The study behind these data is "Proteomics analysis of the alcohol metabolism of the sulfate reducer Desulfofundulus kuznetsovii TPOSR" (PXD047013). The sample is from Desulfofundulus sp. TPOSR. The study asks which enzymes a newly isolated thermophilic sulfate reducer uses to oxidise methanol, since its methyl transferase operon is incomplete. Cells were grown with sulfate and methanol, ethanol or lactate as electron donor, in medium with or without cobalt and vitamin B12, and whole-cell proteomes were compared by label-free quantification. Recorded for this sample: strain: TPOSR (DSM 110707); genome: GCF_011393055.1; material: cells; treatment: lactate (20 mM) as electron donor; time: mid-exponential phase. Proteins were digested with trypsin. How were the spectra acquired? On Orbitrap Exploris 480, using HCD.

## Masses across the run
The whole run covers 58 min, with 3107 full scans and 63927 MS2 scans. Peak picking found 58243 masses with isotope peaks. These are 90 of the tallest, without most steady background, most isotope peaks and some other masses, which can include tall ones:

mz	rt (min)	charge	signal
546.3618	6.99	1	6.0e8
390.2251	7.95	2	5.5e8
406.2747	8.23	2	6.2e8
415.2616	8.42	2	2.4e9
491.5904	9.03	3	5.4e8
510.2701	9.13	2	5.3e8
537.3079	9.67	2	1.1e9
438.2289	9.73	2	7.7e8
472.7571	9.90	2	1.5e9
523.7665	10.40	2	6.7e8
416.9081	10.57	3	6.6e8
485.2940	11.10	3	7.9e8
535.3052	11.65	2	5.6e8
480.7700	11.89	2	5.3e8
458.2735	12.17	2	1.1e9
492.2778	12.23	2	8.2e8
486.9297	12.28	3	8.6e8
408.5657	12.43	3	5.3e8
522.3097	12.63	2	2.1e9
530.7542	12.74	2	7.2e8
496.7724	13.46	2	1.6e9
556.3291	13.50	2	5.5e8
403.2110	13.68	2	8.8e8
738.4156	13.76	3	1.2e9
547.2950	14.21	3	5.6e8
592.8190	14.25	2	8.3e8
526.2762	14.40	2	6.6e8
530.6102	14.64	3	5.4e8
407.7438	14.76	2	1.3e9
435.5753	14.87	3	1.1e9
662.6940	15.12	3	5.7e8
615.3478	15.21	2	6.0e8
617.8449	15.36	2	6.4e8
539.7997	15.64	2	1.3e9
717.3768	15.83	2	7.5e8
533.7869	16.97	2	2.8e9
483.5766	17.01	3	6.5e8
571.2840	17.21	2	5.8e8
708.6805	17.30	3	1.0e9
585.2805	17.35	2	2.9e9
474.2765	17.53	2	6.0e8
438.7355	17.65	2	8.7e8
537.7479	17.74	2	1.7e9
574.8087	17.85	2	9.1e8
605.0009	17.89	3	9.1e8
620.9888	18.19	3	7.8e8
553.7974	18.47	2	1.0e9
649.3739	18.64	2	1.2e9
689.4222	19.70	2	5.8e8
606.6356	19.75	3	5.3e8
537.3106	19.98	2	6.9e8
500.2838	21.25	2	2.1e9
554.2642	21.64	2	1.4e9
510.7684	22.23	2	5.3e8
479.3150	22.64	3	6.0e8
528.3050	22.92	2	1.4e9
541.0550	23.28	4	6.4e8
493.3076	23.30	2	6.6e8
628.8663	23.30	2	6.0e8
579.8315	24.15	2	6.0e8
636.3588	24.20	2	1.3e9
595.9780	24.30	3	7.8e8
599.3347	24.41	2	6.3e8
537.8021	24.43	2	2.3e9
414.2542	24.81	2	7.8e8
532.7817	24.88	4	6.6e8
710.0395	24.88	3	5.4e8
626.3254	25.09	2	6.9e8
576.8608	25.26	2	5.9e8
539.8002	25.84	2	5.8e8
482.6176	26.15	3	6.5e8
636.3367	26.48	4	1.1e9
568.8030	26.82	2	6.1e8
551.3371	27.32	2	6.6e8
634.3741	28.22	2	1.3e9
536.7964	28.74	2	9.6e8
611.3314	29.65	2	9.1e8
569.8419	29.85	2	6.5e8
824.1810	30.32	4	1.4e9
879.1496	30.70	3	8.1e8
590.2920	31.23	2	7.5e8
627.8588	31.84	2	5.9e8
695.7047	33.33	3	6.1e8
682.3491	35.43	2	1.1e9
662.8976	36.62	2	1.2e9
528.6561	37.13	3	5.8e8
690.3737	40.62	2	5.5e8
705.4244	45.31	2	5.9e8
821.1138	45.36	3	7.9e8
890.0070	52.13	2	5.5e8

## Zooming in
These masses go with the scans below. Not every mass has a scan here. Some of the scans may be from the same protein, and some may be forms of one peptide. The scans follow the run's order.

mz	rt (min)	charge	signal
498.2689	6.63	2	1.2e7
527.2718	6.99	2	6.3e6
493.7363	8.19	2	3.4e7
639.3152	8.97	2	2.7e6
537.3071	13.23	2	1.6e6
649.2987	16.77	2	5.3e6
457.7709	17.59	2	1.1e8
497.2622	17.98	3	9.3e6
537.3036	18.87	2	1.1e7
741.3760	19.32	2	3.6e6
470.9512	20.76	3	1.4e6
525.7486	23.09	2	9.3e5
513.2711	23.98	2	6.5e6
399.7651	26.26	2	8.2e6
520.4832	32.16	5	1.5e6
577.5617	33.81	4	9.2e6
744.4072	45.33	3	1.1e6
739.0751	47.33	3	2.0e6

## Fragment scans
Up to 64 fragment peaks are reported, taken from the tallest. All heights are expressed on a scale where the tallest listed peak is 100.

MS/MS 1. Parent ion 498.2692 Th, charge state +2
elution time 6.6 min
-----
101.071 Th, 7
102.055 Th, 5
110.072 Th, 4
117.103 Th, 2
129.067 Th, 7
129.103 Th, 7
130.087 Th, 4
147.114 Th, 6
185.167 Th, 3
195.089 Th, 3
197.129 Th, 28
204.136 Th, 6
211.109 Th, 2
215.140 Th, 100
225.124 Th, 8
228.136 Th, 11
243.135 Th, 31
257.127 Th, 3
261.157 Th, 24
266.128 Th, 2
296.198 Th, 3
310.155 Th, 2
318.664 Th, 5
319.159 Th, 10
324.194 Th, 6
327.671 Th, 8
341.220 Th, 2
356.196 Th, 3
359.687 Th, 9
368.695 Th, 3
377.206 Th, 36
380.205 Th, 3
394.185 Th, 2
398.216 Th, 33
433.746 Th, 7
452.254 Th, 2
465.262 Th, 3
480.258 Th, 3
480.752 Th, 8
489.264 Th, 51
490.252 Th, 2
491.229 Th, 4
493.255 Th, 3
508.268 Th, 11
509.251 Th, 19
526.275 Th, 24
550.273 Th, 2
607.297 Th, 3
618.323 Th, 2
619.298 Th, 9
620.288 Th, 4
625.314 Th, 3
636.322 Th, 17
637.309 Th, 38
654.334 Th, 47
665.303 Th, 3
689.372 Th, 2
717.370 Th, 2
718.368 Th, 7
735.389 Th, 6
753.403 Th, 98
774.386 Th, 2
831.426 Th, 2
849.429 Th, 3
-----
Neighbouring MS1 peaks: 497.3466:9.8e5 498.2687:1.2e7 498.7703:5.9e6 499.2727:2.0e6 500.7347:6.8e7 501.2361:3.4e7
What it could be:
- EIVQQHGGK - 99%
Assigned peaks:
ion	m/z
imm(Q)	101.071
a1	102.055
imm(H)	110.072
y1-H2O	129.103
y1-NH3	130.087
y1	147.114
internal HG	195.089
y2	204.136
a2	215.140
b2-H2O	225.124
internal VQ	228.136
b2	243.135
internal QQ	257.127
y3	261.157
internal QH	266.128
y6-NH3^2	319.159
b3-H2O	324.194
y6^2	327.671
internal IVQ	341.220
internal VQQ	356.196
y7-NH3^2	368.695
y7^2	377.206
y4-H2O	380.205
internal QQH	394.185
y4	398.216
y8^2	433.746
b4-H2O	452.254
precursor-H2O^2	489.264
internal VQQH	493.255
y5-NH3	509.251
y5	526.275
y6-NH3	637.309
y6	654.334
b6-H2O	717.370
y7	753.403
b7-H2O	774.386
b8	849.429

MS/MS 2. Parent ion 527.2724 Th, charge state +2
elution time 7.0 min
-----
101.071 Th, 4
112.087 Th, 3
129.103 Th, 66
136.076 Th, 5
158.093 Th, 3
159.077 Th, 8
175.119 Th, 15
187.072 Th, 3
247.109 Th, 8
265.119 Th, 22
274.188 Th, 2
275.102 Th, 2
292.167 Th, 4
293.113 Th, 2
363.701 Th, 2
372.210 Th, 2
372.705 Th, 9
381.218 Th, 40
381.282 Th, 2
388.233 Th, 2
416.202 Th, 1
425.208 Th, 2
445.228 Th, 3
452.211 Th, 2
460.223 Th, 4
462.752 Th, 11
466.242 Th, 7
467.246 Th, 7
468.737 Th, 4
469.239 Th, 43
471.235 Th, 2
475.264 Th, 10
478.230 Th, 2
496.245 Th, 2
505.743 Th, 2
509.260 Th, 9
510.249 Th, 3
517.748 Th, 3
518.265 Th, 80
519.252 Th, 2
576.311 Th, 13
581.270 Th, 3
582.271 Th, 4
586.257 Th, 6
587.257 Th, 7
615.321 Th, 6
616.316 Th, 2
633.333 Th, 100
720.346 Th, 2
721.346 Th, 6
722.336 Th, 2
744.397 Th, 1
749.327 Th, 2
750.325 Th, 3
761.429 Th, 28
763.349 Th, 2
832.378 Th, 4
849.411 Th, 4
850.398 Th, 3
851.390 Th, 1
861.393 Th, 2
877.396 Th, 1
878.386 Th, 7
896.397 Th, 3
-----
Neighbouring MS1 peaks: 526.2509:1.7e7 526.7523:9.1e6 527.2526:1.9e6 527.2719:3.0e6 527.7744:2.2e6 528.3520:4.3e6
What it could be:
- EYKGTSNVR - 99%
Assigned peaks:
ion	m/z
imm(R-NH3)	112.087
imm(Y)	136.076
y1-NH3	158.093
internal GT	159.077
y1	175.119
a2	265.119
y2	274.188
b2-H2O	275.102
internal YK	292.167
b2	293.113
y7-H2O^2	372.210
y7-NH3^2	372.705
y7^2	381.218
y3	388.233
b4-H2O	460.223
y8^2	462.752
y4	475.264
b4	478.230
precursor-H2O^2	518.265
y5	576.311
y6-H2O	615.321
y6	633.333
y7-NH3	744.397
y7	761.429
Probable co-eluting peptide: DAQRDYQR/2 at m/z 526.25, with b2 187.072, y3 466.242, b4 471.235, y4 581.270, b5 586.257, b6 749.327

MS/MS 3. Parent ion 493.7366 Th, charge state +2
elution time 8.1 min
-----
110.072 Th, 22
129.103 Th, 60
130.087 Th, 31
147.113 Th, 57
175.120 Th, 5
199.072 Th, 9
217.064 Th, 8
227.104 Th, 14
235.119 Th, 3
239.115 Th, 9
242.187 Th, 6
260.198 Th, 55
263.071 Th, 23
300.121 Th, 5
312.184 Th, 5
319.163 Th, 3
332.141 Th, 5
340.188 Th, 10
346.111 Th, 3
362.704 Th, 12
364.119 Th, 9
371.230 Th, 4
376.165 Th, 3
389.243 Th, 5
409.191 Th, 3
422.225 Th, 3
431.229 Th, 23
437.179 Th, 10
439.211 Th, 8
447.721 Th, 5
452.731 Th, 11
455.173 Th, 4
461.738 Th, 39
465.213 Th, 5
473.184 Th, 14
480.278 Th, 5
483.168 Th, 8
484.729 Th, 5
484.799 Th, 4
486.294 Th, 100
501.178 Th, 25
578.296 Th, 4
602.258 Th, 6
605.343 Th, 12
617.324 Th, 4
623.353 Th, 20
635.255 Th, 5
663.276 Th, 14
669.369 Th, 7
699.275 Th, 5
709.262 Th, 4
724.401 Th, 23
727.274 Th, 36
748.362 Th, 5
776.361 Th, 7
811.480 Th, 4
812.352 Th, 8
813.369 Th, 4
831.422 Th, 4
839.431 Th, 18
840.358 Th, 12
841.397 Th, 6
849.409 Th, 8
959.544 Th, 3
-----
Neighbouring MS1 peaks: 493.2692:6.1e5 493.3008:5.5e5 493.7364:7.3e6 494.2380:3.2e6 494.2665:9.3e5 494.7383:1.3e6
What it could be:
- M(ox)DTHPEIK - 99%
Assigned peaks:
ion	m/z
imm(H)	110.072
y1-H2O	129.103
y1-NH3	130.087
y1	147.113
b2-CH4SO	199.072
internal PE	227.104
internal HP	235.119
internal TH	239.115
y2-H2O	242.187
y2	260.198
b2	263.071
b3-CH4SO	300.121
y5^2	312.184
internal PEI	340.188
b3-H2O	346.111
y6^2	362.704
b3	364.119
y3-H2O	371.230
y3	389.243
b4-CH4SO	437.179
precursor-CH4SO^2	461.738
internal THPE	465.213
a4	473.184
b4-H2O	483.168
precursor-H2O^2	484.729
y4	486.294
b4	501.178
y5-H2O	605.343
y5	623.353
b6-CH4SO	663.276
a6	699.275
b6-H2O	709.262
y6	724.401
b6	727.274
b7-CH4SO	776.361
y7	839.431
b7	840.358

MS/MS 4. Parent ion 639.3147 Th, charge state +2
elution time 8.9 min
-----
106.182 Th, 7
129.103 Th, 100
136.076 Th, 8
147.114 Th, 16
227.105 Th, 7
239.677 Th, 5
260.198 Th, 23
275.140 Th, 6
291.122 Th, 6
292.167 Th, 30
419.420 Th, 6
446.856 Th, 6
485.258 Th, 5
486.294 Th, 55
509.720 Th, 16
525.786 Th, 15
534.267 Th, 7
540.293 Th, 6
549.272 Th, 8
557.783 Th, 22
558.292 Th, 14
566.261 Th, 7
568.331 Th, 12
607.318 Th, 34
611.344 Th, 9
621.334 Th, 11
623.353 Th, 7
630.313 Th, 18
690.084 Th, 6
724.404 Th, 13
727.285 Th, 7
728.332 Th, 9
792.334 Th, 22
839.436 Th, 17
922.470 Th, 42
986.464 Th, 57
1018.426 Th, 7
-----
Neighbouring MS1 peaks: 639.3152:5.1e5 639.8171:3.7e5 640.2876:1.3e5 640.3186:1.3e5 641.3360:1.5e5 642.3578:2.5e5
Against scan 3, this peptide measures about 291.16 Da heavier. Recurring here: that scan's y1, y2, y4, y5, y6 and y7. Shifted by that mass: that scan's b4 to 792.334 (b6 here), b6 to 1018.426 (b8 here).
What it could be:
- YKM(ox)DTHPEIK - 99%
Assigned peaks:
ion	m/z
y1-H2O	129.103
imm(Y)	136.076
y1	147.114
internal PE	227.105
y2	260.198
b2-NH3	275.140
b2	292.167
y4	486.294
b8^2	509.720
y9-CH4SO^2	525.786
y9-NH3^2	549.272
y9^2	557.783
b9^2	566.261
precursor-CH4SO^2	607.318
y5	623.353
precursor-H2O^2	630.313
y6	724.404
b6	792.334
y7	839.436
y8-CH4SO	922.470
y8	986.464
b8	1018.426

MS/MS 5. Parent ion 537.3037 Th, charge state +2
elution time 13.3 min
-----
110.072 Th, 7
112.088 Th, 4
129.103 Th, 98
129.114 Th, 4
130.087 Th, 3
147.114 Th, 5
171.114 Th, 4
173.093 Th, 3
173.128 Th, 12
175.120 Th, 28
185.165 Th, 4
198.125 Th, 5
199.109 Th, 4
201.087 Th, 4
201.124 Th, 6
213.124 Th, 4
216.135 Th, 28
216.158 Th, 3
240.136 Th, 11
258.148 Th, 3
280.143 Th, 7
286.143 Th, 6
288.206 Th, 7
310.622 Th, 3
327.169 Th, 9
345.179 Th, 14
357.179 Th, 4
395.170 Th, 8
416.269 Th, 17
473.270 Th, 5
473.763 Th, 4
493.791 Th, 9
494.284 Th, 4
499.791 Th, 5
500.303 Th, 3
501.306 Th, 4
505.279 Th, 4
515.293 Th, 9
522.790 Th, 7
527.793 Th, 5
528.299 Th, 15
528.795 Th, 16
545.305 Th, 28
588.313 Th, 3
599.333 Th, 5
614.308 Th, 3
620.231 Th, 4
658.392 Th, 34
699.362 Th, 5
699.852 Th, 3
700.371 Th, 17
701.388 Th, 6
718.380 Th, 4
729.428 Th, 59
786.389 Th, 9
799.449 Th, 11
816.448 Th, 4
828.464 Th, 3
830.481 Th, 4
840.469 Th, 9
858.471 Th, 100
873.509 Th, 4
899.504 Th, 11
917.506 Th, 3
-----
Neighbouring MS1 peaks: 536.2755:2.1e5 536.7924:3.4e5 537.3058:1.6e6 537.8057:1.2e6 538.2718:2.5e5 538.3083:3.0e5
What it could be:
- SKEALEGAIR - 99%
Assigned peaks:
ion	m/z
imm(R-NH3)	112.088
imm(R)	129.114
internal EA-CO	173.093
y1	175.120
b2-H2O	198.125
b2-NH3	199.109
internal EA	201.087
b2	216.135
internal KE-H2O	240.136
internal KE	258.148
y2	288.206
b3-H2O	327.169
b3	345.179
y4	416.269
y9^2	493.791
precursor-H2O^2	528.299
precursor-NH3^2	528.795
y5	545.305
y6	658.392
y7	729.428
y8-H2O	840.469
y8	858.471

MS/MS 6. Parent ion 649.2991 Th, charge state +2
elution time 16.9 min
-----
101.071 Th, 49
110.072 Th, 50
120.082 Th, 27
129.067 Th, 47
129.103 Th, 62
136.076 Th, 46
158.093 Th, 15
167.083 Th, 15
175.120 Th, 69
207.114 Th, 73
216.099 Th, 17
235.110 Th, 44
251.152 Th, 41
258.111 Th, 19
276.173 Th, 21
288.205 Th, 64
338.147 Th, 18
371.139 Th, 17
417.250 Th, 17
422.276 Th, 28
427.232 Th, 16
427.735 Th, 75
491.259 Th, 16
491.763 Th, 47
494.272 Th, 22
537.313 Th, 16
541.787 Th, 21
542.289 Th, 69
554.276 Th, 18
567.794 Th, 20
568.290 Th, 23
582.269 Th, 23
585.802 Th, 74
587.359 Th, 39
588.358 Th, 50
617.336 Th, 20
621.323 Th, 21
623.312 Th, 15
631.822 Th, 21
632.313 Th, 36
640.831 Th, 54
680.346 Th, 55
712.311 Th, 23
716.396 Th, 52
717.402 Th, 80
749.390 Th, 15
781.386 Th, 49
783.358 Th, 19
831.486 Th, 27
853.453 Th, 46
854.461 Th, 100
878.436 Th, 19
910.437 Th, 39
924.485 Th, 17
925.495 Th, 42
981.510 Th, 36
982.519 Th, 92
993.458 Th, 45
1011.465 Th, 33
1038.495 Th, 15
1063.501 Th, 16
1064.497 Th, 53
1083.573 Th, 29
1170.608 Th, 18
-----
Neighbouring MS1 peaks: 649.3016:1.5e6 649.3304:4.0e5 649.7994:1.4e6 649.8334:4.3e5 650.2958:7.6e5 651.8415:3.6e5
What it could be:
- AYADEMQSVQR - 90%
Assigned peaks:
ion	m/z
imm(Q)	101.071
imm(Y)	136.076
y1-NH3	158.093
y1	175.120
a2	207.114
b2	235.110
y5	617.336
y9	1063.501

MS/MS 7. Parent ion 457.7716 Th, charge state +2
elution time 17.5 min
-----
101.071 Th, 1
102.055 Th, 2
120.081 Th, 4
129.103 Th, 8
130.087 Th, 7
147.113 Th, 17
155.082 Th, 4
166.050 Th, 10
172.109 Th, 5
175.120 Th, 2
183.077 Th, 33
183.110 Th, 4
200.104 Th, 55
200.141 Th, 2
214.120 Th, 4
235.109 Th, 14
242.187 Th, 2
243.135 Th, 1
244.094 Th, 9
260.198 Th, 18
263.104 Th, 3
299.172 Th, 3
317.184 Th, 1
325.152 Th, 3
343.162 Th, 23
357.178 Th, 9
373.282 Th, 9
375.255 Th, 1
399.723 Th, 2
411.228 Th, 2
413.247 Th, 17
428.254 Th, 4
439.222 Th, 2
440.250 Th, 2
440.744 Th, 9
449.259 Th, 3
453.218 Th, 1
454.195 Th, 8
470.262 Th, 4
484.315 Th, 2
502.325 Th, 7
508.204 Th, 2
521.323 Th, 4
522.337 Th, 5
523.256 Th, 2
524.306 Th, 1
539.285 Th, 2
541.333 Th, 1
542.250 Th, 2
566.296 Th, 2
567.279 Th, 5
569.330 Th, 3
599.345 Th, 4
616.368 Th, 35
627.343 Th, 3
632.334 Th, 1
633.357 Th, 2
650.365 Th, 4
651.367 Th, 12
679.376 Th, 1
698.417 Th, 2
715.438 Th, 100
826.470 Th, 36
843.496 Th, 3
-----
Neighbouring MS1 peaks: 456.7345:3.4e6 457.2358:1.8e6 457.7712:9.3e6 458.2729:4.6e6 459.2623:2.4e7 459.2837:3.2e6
What it could be:
- AQVNEILK - 99%
Assigned peaks:
ion	m/z
imm(Q)	101.071
imm(E)	102.055
y1-H2O	129.103
y1-NH3	130.087
y1	147.113
a2	172.109
b2-NH3	183.077
b2	200.104
internal VN	214.120
y2-H2O	242.187
internal EI	243.135
internal NE	244.094
y2	260.198
b3	299.172
internal VNE-H2O	325.152
internal VNE	343.162
internal NEI	357.178
y3	373.282
y7-H2O^2	413.247
precursor-NH3^2	449.259
internal NEIL	470.262
y4-H2O	484.315
y4	502.325
y5-NH3	599.345
y5	616.368
y6-NH3	698.417
y6	715.438
y7-NH3	826.470
y7	843.496

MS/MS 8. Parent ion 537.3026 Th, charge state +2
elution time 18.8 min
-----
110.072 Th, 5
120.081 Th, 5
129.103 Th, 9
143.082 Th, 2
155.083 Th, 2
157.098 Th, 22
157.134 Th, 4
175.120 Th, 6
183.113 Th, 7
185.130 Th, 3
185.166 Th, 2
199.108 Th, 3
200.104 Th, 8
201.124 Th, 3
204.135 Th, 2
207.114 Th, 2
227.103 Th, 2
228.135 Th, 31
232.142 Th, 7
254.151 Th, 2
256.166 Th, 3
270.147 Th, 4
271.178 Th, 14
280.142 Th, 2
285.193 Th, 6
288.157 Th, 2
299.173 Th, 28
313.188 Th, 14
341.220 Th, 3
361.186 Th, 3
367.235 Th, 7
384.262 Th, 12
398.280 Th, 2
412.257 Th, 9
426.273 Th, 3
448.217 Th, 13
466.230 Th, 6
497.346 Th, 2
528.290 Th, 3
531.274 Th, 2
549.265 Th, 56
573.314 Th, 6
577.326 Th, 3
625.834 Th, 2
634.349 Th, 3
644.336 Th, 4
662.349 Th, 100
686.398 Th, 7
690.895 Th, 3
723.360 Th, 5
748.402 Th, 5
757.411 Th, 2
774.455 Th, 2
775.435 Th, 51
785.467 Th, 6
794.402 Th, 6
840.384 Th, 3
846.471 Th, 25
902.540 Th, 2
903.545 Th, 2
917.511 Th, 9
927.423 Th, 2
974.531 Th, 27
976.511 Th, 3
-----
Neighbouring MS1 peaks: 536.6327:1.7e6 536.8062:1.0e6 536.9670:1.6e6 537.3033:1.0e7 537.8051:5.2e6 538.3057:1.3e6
What it could be:
- VGAAILTSEGR - 99%
Assigned peaks:
ion	m/z
a2	129.103
internal AA	143.082
b2	157.098
internal AI-CO	157.134
y1	175.120
internal AI	185.130
internal GAA	200.104
b3	228.135
y2	232.142
internal AAI	256.166
a4	271.178
b4	299.173
internal GAAI	313.188
y3	361.186
a5	384.262
b5	412.257
y4	448.217
y5	549.265
y6-H2O	644.336
y6	662.349
y7	775.435
y8	846.471
y9	917.511
y10	974.531
Probable co-eluting peptide: SSIVLNNVAR/2 at m/z 536.81, with b3 288.157, y5 573.314, y6 686.398, y7 785.467

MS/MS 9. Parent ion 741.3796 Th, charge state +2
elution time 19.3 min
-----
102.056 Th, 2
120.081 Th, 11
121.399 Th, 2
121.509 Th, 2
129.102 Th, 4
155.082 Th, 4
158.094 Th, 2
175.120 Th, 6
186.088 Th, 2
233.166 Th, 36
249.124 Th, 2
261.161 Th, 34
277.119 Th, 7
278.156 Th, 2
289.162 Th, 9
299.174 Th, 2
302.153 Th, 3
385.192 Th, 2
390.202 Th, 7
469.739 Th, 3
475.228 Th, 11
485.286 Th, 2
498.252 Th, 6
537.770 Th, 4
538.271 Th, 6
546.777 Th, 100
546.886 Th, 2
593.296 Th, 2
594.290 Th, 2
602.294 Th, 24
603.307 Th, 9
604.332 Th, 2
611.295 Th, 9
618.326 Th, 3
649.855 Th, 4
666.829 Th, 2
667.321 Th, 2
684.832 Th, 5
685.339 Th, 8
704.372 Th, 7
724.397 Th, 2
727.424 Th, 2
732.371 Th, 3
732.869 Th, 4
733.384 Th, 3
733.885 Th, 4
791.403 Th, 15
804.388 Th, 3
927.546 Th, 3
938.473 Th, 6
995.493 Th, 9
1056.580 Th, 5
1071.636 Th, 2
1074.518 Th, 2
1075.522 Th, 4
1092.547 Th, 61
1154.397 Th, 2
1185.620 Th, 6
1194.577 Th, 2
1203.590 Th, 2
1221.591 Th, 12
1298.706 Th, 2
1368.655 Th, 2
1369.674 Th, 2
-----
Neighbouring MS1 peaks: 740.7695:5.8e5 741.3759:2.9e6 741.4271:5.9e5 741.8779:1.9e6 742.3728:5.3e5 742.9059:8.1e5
What it could be:
- IFEPGFSTKGENR - 99%
Assigned peaks:
ion	m/z
imm(E)	102.056
imm(F)	120.081
internal PG	155.082
y1-NH3	158.094
y1	175.120
a2	233.166
internal FE-CO	249.124
b2	261.161
internal FE	277.119
y2	289.162
internal PGF	302.153
b3	390.202
y8^2	469.739
y4	475.228
y9^2	498.252
y10-H2O^2	537.770
y10^2	546.777
y11-H2O^2	602.294
y11^2	611.295
internal PGFSTK	618.326
y12^2	684.832
y12^2+i	685.339
y6	704.372
precursor-H2O^2	732.371
precursor-NH3^2	732.869
y7	791.403
y8	938.473
y9	995.493
y10-NH3	1075.522
y10	1092.547
y11-H2O	1203.590
y11	1221.591
y12	1368.655

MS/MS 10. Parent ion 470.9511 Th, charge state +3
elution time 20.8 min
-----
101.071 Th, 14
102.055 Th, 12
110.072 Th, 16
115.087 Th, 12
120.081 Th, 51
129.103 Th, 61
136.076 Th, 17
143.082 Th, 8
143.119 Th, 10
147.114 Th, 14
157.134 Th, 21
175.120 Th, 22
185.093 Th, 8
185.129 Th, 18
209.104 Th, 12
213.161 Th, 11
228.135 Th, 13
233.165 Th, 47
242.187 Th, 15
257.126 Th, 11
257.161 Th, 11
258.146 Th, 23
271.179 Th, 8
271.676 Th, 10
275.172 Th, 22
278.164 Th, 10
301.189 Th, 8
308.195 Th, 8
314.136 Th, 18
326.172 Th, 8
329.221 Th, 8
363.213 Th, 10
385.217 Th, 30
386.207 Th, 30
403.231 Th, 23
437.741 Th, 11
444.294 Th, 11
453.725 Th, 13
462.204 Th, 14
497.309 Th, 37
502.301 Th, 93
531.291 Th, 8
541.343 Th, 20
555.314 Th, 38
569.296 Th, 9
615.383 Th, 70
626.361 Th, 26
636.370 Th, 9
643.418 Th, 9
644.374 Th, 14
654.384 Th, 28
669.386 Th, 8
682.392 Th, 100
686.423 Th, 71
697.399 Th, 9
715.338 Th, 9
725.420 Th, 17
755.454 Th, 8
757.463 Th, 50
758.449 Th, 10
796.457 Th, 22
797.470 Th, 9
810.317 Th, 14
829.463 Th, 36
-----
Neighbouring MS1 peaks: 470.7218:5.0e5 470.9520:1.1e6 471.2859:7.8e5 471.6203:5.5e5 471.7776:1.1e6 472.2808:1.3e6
What it could be:
- LKSPEVAALVQQK - 99%
Assigned peaks:
ion	m/z
imm(Q)	101.071
imm(E)	102.055
internal AA-CO	115.087
y1-H2O	129.103
internal AA	143.082
y1	147.114
internal AL-CO	157.134
internal SP	185.093
internal AL	185.129
internal LV	213.161
internal VQ	228.135
b2	242.187
internal QQ	257.126
y2-H2O	257.161
y2-NH3	258.146
y2	275.172
b5^2	278.164
y5^2	308.195
internal SPE	314.136
internal PEV	326.172
b3	329.221
b7^2	363.213
y3-H2O	385.217
y3-NH3	386.207
y3	403.231
y4	502.301
b5	555.314
y5	615.383
b6-H2O	636.370
b6	654.384
y6-NH3	669.386
y6	686.423
b7	725.420
y7	757.463
b8	796.457

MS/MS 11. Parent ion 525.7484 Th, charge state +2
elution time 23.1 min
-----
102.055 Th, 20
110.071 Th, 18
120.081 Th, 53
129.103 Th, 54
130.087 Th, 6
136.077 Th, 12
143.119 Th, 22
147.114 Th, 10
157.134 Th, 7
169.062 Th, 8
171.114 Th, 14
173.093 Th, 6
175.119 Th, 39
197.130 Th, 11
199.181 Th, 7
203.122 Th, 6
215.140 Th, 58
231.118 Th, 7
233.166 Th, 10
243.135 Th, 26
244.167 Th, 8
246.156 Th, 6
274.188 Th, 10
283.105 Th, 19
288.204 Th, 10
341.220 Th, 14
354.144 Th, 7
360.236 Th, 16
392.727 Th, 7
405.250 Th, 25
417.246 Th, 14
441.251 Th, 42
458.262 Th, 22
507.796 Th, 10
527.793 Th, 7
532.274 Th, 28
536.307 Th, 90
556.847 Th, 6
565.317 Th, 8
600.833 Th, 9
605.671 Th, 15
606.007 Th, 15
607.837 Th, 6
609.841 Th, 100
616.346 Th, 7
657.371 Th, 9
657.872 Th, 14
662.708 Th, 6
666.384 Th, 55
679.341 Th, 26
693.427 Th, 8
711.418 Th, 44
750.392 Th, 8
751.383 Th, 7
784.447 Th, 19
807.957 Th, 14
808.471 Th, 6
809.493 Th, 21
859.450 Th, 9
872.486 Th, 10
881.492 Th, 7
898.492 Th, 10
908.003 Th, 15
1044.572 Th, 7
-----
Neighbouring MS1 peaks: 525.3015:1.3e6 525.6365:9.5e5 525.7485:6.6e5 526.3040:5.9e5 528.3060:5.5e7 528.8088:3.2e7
What it could be:
- EGNAFDELR - 95%
Assigned peaks:
ion	m/z
a1	102.055
imm(F)	120.081
b2-H2O	169.062
y1	175.119
b3-H2O	283.105
y2	288.204
b4-H2O	354.144
y3	417.246
y4	532.274
y5	679.341

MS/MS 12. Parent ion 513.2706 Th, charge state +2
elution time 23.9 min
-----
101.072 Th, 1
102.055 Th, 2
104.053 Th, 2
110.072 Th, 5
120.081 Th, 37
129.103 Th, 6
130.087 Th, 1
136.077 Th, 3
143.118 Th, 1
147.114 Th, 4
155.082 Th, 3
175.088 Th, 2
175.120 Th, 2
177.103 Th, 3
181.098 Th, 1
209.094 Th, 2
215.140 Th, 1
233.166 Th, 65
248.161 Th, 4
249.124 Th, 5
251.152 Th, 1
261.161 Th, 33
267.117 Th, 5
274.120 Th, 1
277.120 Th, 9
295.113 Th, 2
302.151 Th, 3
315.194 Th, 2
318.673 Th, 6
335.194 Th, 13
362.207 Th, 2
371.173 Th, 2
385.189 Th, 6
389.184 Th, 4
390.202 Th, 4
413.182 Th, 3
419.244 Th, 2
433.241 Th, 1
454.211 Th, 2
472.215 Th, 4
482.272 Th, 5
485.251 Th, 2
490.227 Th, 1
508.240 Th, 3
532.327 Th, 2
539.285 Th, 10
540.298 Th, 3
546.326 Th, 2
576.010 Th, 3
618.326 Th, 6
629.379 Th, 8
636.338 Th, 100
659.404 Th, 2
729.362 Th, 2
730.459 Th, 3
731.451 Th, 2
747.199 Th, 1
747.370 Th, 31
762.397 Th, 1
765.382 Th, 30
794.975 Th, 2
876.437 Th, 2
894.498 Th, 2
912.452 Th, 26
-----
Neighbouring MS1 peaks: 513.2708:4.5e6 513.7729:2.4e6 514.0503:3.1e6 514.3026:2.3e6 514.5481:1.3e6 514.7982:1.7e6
Compared with scan 9, this peptide measures about 456.22 Da lighter. The peaks in common include that scan's b2 and b3. Shifted by that mass, divided by the ion's charge: that scan's y6 to 248.161 (y2 here), y7 to 335.194 (y3 here), y9 to 539.285 (y5 here), y10 to 636.338 (y6 here), y10^2 to 318.673 (y6^2 here).
What it could be:
- IFEPGFSTK - 99%
Assigned peaks:
ion	m/z
imm(E)	102.055
imm(F)	120.081
y1-H2O	129.103
y1-NH3	130.087
y1	147.114
internal PG	155.082
a2	233.166
y2	248.161
internal FE-CO	249.124
b2	261.161
internal FE	277.120
internal PGF	302.151
y6^2	318.673
y3	335.194
a3	362.207
internal PGFS	389.184
b3	390.202
y5	539.285
y6-H2O	618.326
y6	636.338
y7-H2O	747.370
y7	765.382
y8	912.452

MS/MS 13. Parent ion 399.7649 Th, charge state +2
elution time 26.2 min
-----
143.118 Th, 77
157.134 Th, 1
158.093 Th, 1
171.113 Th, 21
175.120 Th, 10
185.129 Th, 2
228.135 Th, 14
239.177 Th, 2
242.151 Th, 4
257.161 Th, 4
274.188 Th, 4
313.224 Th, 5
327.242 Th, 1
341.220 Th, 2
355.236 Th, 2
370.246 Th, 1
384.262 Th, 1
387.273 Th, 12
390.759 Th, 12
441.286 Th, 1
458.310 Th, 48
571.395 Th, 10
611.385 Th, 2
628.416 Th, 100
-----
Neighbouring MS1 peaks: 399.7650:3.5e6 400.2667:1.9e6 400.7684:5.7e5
What it could be:
- GLGLAIVR - 99%
Assigned peaks:
ion	m/z
a2	143.118
internal LA-CO	157.134
y1-NH3	158.093
b2	171.113
y1	175.120
internal LA	185.129
b3	228.135
internal GLA	242.151
y2-NH3	257.161
y2	274.188
a4	313.224
b4	341.220
internal LGLA	355.236
y3-NH3	370.246
y3	387.273
precursor-H2O^2	390.759
y4-NH3	441.286
y4	458.310
y5	571.395
y6-NH3	611.385
y6	628.416

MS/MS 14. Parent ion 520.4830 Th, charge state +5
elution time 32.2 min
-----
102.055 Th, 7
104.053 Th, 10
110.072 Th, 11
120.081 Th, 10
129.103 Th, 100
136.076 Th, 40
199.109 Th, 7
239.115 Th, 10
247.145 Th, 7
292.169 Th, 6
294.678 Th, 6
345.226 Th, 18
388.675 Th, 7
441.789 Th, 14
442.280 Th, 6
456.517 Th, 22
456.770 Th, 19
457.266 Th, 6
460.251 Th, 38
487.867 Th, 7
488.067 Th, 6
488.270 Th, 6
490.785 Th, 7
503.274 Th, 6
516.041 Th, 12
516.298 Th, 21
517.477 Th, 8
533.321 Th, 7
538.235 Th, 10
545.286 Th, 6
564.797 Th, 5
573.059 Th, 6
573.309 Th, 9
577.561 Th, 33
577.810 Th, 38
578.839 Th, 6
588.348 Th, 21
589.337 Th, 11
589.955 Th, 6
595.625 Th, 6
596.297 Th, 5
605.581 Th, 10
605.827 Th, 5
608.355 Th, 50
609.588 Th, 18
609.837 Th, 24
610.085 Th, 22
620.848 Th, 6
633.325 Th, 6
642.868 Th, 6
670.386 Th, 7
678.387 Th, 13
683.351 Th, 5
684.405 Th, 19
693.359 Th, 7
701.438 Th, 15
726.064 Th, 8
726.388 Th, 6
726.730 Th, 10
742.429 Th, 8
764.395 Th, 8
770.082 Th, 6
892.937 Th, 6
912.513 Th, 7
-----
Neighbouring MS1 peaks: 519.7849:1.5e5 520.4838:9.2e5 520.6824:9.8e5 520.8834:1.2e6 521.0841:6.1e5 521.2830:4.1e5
What it could be:
- YKMDTHPEIKAQVNEILKDIGR - 99%
Assigned peaks:
ion	m/z
imm(E)	102.055
imm(M)	104.053
imm(H)	110.072
imm(Y)	136.076
b2	292.169
y5^2	294.678
y3	345.226
b6^2	388.675
y4	460.251
y21^5	487.867
y21^5+i	488.067
y21^5+2i	488.270
b4	538.235
y10^2	578.839
y5	588.348
b15^3	595.625
y16^3	608.355
b16^3	633.325
y11^2	642.868
y12^2	678.387
y6-NH3	684.405
y6	701.438
y19^3	726.064
y13^2	742.429
b15^2	892.937

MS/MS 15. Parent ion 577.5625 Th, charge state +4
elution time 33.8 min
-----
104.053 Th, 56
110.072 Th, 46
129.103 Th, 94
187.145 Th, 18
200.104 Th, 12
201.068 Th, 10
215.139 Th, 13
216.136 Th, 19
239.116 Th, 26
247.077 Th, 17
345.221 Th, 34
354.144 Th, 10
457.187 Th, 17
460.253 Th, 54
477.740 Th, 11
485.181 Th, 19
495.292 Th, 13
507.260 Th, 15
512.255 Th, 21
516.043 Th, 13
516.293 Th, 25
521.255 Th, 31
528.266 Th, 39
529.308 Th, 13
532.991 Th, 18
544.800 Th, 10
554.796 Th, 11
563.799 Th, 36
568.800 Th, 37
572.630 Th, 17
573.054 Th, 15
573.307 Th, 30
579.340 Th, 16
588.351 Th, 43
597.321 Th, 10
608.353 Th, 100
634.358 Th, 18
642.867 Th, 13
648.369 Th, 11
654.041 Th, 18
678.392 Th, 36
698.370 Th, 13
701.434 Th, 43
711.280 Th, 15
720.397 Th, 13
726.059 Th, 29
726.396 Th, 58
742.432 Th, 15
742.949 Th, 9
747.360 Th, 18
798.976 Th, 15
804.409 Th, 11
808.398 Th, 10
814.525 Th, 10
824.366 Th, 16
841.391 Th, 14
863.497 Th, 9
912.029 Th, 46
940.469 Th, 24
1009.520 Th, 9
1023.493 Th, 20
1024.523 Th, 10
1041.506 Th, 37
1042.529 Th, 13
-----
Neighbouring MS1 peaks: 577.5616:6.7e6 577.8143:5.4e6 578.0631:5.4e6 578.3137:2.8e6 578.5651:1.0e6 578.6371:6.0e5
Compared with scan 14, this peptide measures about 291.16 Da lighter. Recurring here: scan 14's y4, y5, y6, y11^2, y12^2, y13^2, y16^3 and y19^3. Shifted by that mass, divided by the ion's charge: scan 14's b4 to 247.077 (b2 here), b15^2 to 747.360 (b13^2 here).
What it could be:
- MDTHPEIKAQVNEILKDIGR - 99%
Assigned peaks:
ion	m/z
imm(M)	104.053
imm(H)	110.072
internal AQ	200.104
internal TH	239.116
b2	247.077
y3	345.221
internal DTH	354.144
a4	457.187
y4	460.253
b4	485.181
y13^3	495.292
b9^2	512.255
y18^4	516.043
y18^4+i	516.293
y9^2	529.308
y14^3	532.991
y19^4	544.800
precursor-H2O^4	573.054
precursor-NH3^4	573.307
y5	588.351
y16^3	608.353
y11-NH3^2	634.358
y11^2	642.867
y17^3	654.041
y12^2	678.392
y6	701.434
b6	711.280
y19^3	726.059
y19^3+i	726.396
y13^2	742.432
b13^2	747.360
y14^2	798.976
y7	814.525
b7	824.366
y15^2	863.497
y16^2	912.029
b9	1023.493

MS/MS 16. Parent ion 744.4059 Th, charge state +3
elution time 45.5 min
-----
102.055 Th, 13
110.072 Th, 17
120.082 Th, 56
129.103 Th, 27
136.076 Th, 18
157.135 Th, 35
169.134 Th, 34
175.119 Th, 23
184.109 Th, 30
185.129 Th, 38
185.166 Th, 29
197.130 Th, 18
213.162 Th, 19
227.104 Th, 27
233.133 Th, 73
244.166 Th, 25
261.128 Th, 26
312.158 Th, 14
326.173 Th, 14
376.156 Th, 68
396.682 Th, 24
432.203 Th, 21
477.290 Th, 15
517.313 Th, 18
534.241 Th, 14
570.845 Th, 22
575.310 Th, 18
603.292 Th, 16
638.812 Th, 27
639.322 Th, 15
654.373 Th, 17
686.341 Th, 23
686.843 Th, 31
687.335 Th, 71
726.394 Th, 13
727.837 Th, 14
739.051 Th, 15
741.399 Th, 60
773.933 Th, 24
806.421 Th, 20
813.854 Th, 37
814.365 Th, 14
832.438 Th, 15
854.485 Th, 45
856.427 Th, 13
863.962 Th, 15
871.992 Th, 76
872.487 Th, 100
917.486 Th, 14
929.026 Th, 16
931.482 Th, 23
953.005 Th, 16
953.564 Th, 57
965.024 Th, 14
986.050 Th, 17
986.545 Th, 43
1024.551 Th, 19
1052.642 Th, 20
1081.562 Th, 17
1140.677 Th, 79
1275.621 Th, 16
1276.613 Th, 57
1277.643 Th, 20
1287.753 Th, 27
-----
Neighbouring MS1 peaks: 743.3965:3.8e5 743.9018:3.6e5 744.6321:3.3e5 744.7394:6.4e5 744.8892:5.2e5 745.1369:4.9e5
What it could be:
- M(ox)IDLPVMQFPVEKLINTAR - 90%
Assigned peaks:
ion	m/z
imm(E)	102.055
imm(F)	120.082
y1	175.119
b2-CH4SO	197.130
a2	233.133
b2	261.128
b3-CH4SO	312.158
internal DLP	326.173
b3	376.156
y10^2	570.845
y13^2	773.933
y15^2	871.992
y15^2+i	872.487
y17^2	986.050
y10	1140.677
y11	1287.753

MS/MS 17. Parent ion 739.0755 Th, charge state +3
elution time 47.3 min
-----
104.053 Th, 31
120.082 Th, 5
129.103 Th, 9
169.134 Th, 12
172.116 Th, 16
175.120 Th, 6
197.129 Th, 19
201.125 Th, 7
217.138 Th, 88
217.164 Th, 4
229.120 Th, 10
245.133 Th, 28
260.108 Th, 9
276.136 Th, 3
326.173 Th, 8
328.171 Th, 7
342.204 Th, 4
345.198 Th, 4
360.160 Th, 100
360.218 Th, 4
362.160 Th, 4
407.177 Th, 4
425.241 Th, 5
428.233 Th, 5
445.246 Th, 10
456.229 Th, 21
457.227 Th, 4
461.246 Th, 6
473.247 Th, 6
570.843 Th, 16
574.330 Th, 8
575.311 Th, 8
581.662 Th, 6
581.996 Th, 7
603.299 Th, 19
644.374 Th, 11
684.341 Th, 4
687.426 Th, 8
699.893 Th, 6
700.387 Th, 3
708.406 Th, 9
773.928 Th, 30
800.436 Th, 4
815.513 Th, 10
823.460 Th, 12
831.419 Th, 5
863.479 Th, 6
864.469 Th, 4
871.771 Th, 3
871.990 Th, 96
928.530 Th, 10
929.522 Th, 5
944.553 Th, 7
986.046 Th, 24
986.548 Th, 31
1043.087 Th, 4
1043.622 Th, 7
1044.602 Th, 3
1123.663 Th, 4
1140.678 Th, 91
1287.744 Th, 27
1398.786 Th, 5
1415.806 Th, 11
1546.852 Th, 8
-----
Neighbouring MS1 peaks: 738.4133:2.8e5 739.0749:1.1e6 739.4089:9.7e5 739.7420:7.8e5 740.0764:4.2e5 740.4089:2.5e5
Compared with scan 16, the neutral mass is about 15.99 Da lighter. Recurring here: scan 16's y1, y10, y10^2, y11, y13^2, y15^2 and y17^2. Shifted by that mass: that scan's b2 to 245.133, b3 to 360.160.
What it could be:
- MIDLPVMQFPVEKLINTAR - 99%
Assigned peaks:
ion	m/z
imm(M)	104.053
imm(F)	120.082
internal PV-CO	169.134
y1	175.120
internal PV	197.129
internal ID-CO	201.125
a2	217.138
internal ID	229.120
b2	245.133
internal MQ	260.108
internal QF	276.136
internal DLP	326.173
internal PVM	328.171
internal IDL	342.204
b3	360.160
internal MQF	407.177
internal DLPV	425.241
internal PVMQ	456.229
y4	461.246
b4	473.247
y10^2	570.843
y5	574.330
internal PVMQF	603.299
y11^2	644.374
y6	687.426
y12-NH3^2	699.893
y12^2	708.406
y13^2	773.928
y7	815.513
y14^2	823.460
y15-NH3^2	863.479
y15^2	871.990
y16^2	928.530
y8	944.553
y17^2	986.046
y17^2+i	986.548
y9	1043.622
y10-NH3	1123.663
y10	1140.678
y11	1287.744
y12-NH3	1398.786
y12	1415.806
y13	1546.852

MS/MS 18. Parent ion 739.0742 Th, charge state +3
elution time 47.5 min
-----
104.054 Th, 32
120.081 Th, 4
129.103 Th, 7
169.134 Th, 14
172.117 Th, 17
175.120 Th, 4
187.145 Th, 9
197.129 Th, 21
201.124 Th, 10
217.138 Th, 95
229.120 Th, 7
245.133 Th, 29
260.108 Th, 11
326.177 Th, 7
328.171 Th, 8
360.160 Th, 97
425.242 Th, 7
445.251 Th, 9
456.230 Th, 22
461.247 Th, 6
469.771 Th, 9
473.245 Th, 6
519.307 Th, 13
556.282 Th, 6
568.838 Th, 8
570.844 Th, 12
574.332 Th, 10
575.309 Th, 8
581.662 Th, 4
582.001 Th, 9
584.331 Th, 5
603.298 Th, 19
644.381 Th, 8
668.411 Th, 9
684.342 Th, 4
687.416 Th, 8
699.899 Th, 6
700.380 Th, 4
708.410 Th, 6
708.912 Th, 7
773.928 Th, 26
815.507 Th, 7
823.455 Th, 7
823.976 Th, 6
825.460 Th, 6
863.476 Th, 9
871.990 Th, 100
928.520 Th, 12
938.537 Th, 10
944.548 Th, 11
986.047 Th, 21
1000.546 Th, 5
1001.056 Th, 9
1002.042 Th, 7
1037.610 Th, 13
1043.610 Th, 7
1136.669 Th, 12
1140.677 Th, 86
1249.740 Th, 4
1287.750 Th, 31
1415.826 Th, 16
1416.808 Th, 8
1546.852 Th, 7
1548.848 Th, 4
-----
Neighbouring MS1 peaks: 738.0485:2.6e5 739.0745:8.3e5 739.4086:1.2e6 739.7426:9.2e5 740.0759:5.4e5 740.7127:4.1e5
The same precursor as scan 17 and at about the same time. Shared peaks include that scan's y12, y12^2, y13, y13^2, y14^2, y15^2, y16^2 and y17^2.
What it could be:
- MIDLPVMQFPVEKLINTAR - 99%
Assigned peaks:
ion	m/z
imm(M)	104.054
imm(F)	120.081
internal PV-CO	169.134
y1	175.120
internal PV	197.129
internal ID-CO	201.124
a2	217.138
internal ID	229.120
b2	245.133
internal MQ	260.108
internal PVM	328.171
b3	360.160
internal DLPV	425.242
a4	445.251
internal PVMQ	456.230
y4	461.247
b4	473.245
y10^2	570.844
y5	574.332
internal PVMQF	603.298
y11^2	644.381
y6	687.416
y12-NH3^2	699.899
y12^2	708.410
y12^2+i	708.912
y13^2	773.928
y7	815.507
y14^2	823.455
y15-NH3^2	863.476
y15^2	871.990
y16^2	928.520
y8	944.548
y17^2	986.047
y9	1043.610
y10	1140.677
y11	1287.750
y12	1415.826
y13	1546.852

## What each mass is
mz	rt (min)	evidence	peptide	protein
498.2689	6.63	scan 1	EIVQQHGGK	histidine kinase (A0A1M6B1D6)
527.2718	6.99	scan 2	EYKGTSNVR	Heterodisulfide reductase subunit B (A0A1M6DMQ0)
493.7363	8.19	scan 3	M(ox)DTHPEIK	Heterodisulfide reductase subunit B (A0A1M6DMQ0)
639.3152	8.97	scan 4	YKM(ox)DTHPEIK	Heterodisulfide reductase subunit B (A0A1M6DMQ0)
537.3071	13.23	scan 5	SKEALEGAIR	SAM-dependent methyltransferase (A0A1M6EJD5)
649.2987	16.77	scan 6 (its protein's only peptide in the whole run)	AYADEMQSVQR	DUF366 domain-containing protein (A0A1M6DHD5) (rests on one peptide)
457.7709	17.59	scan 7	AQVNEILK	Heterodisulfide reductase subunit B (A0A1M6DMQ0)
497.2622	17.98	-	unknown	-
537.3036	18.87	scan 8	VGAAILTSEGR	Cytidine deaminase (A0A1M6A967)
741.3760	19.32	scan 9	IFEPGFSTKGENR	histidine kinase (A0A1M6B1D6)
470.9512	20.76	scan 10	LKSPEVAALVQQK	histidine kinase (A0A1M6B1D6)
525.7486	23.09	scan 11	EGNAFDELR	SAM-dependent methyltransferase (A0A1M6EJD5)
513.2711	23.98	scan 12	IFEPGFSTK	histidine kinase (A0A1M6B1D6)
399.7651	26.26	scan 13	GLGLAIVR	histidine kinase (A0A1M6B1D6)
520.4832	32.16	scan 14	YKMDTHPEIKAQVNEILKDIGR	Heterodisulfide reductase subunit B (A0A1M6DMQ0)
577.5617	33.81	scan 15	MDTHPEIKAQVNEILKDIGR	Heterodisulfide reductase subunit B (A0A1M6DMQ0)
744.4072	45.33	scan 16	M(ox)IDLPVMQFPVEKLINTAR	Cytidine deaminase (A0A1M6A967)
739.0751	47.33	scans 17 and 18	MIDLPVMQFPVEKLINTAR	Cytidine deaminase (A0A1M6A967)

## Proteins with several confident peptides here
- Scans 1, 9, 10, 12 and 13: 5 peptides of histidine kinase (SAMN02745219_00273, A0A1M6B1D6, Desulfofundulus thermosubterraneus). These scans cover residues 135-147 and 231-260 of its 281 residues.
- Scans 2, 3, 4, 7, 14 and 15: 6 peptides of Heterodisulfide reductase subunit B (SAMN02745219_00973, A0A1M6DMQ0, Desulfofundulus thermosubterraneus). These scans cover residues 90-120 of its 296 residues.
- Scans 5 and 11: 2 peptides of SAM-dependent methyltransferase (SAMN02745219_01216, A0A1M6EJD5, Desulfofundulus thermosubterraneus). These scans cover residues 306-314 and 336-345 of its 425 residues.
- Scans 8, 16, 17 and 18: 2 peptides of Cytidine deaminase (SAMN02745219_00050, A0A1M6A967, Desulfofundulus thermosubterraneus). These scans cover residues 1-19 and 34-44 of its 159 residues.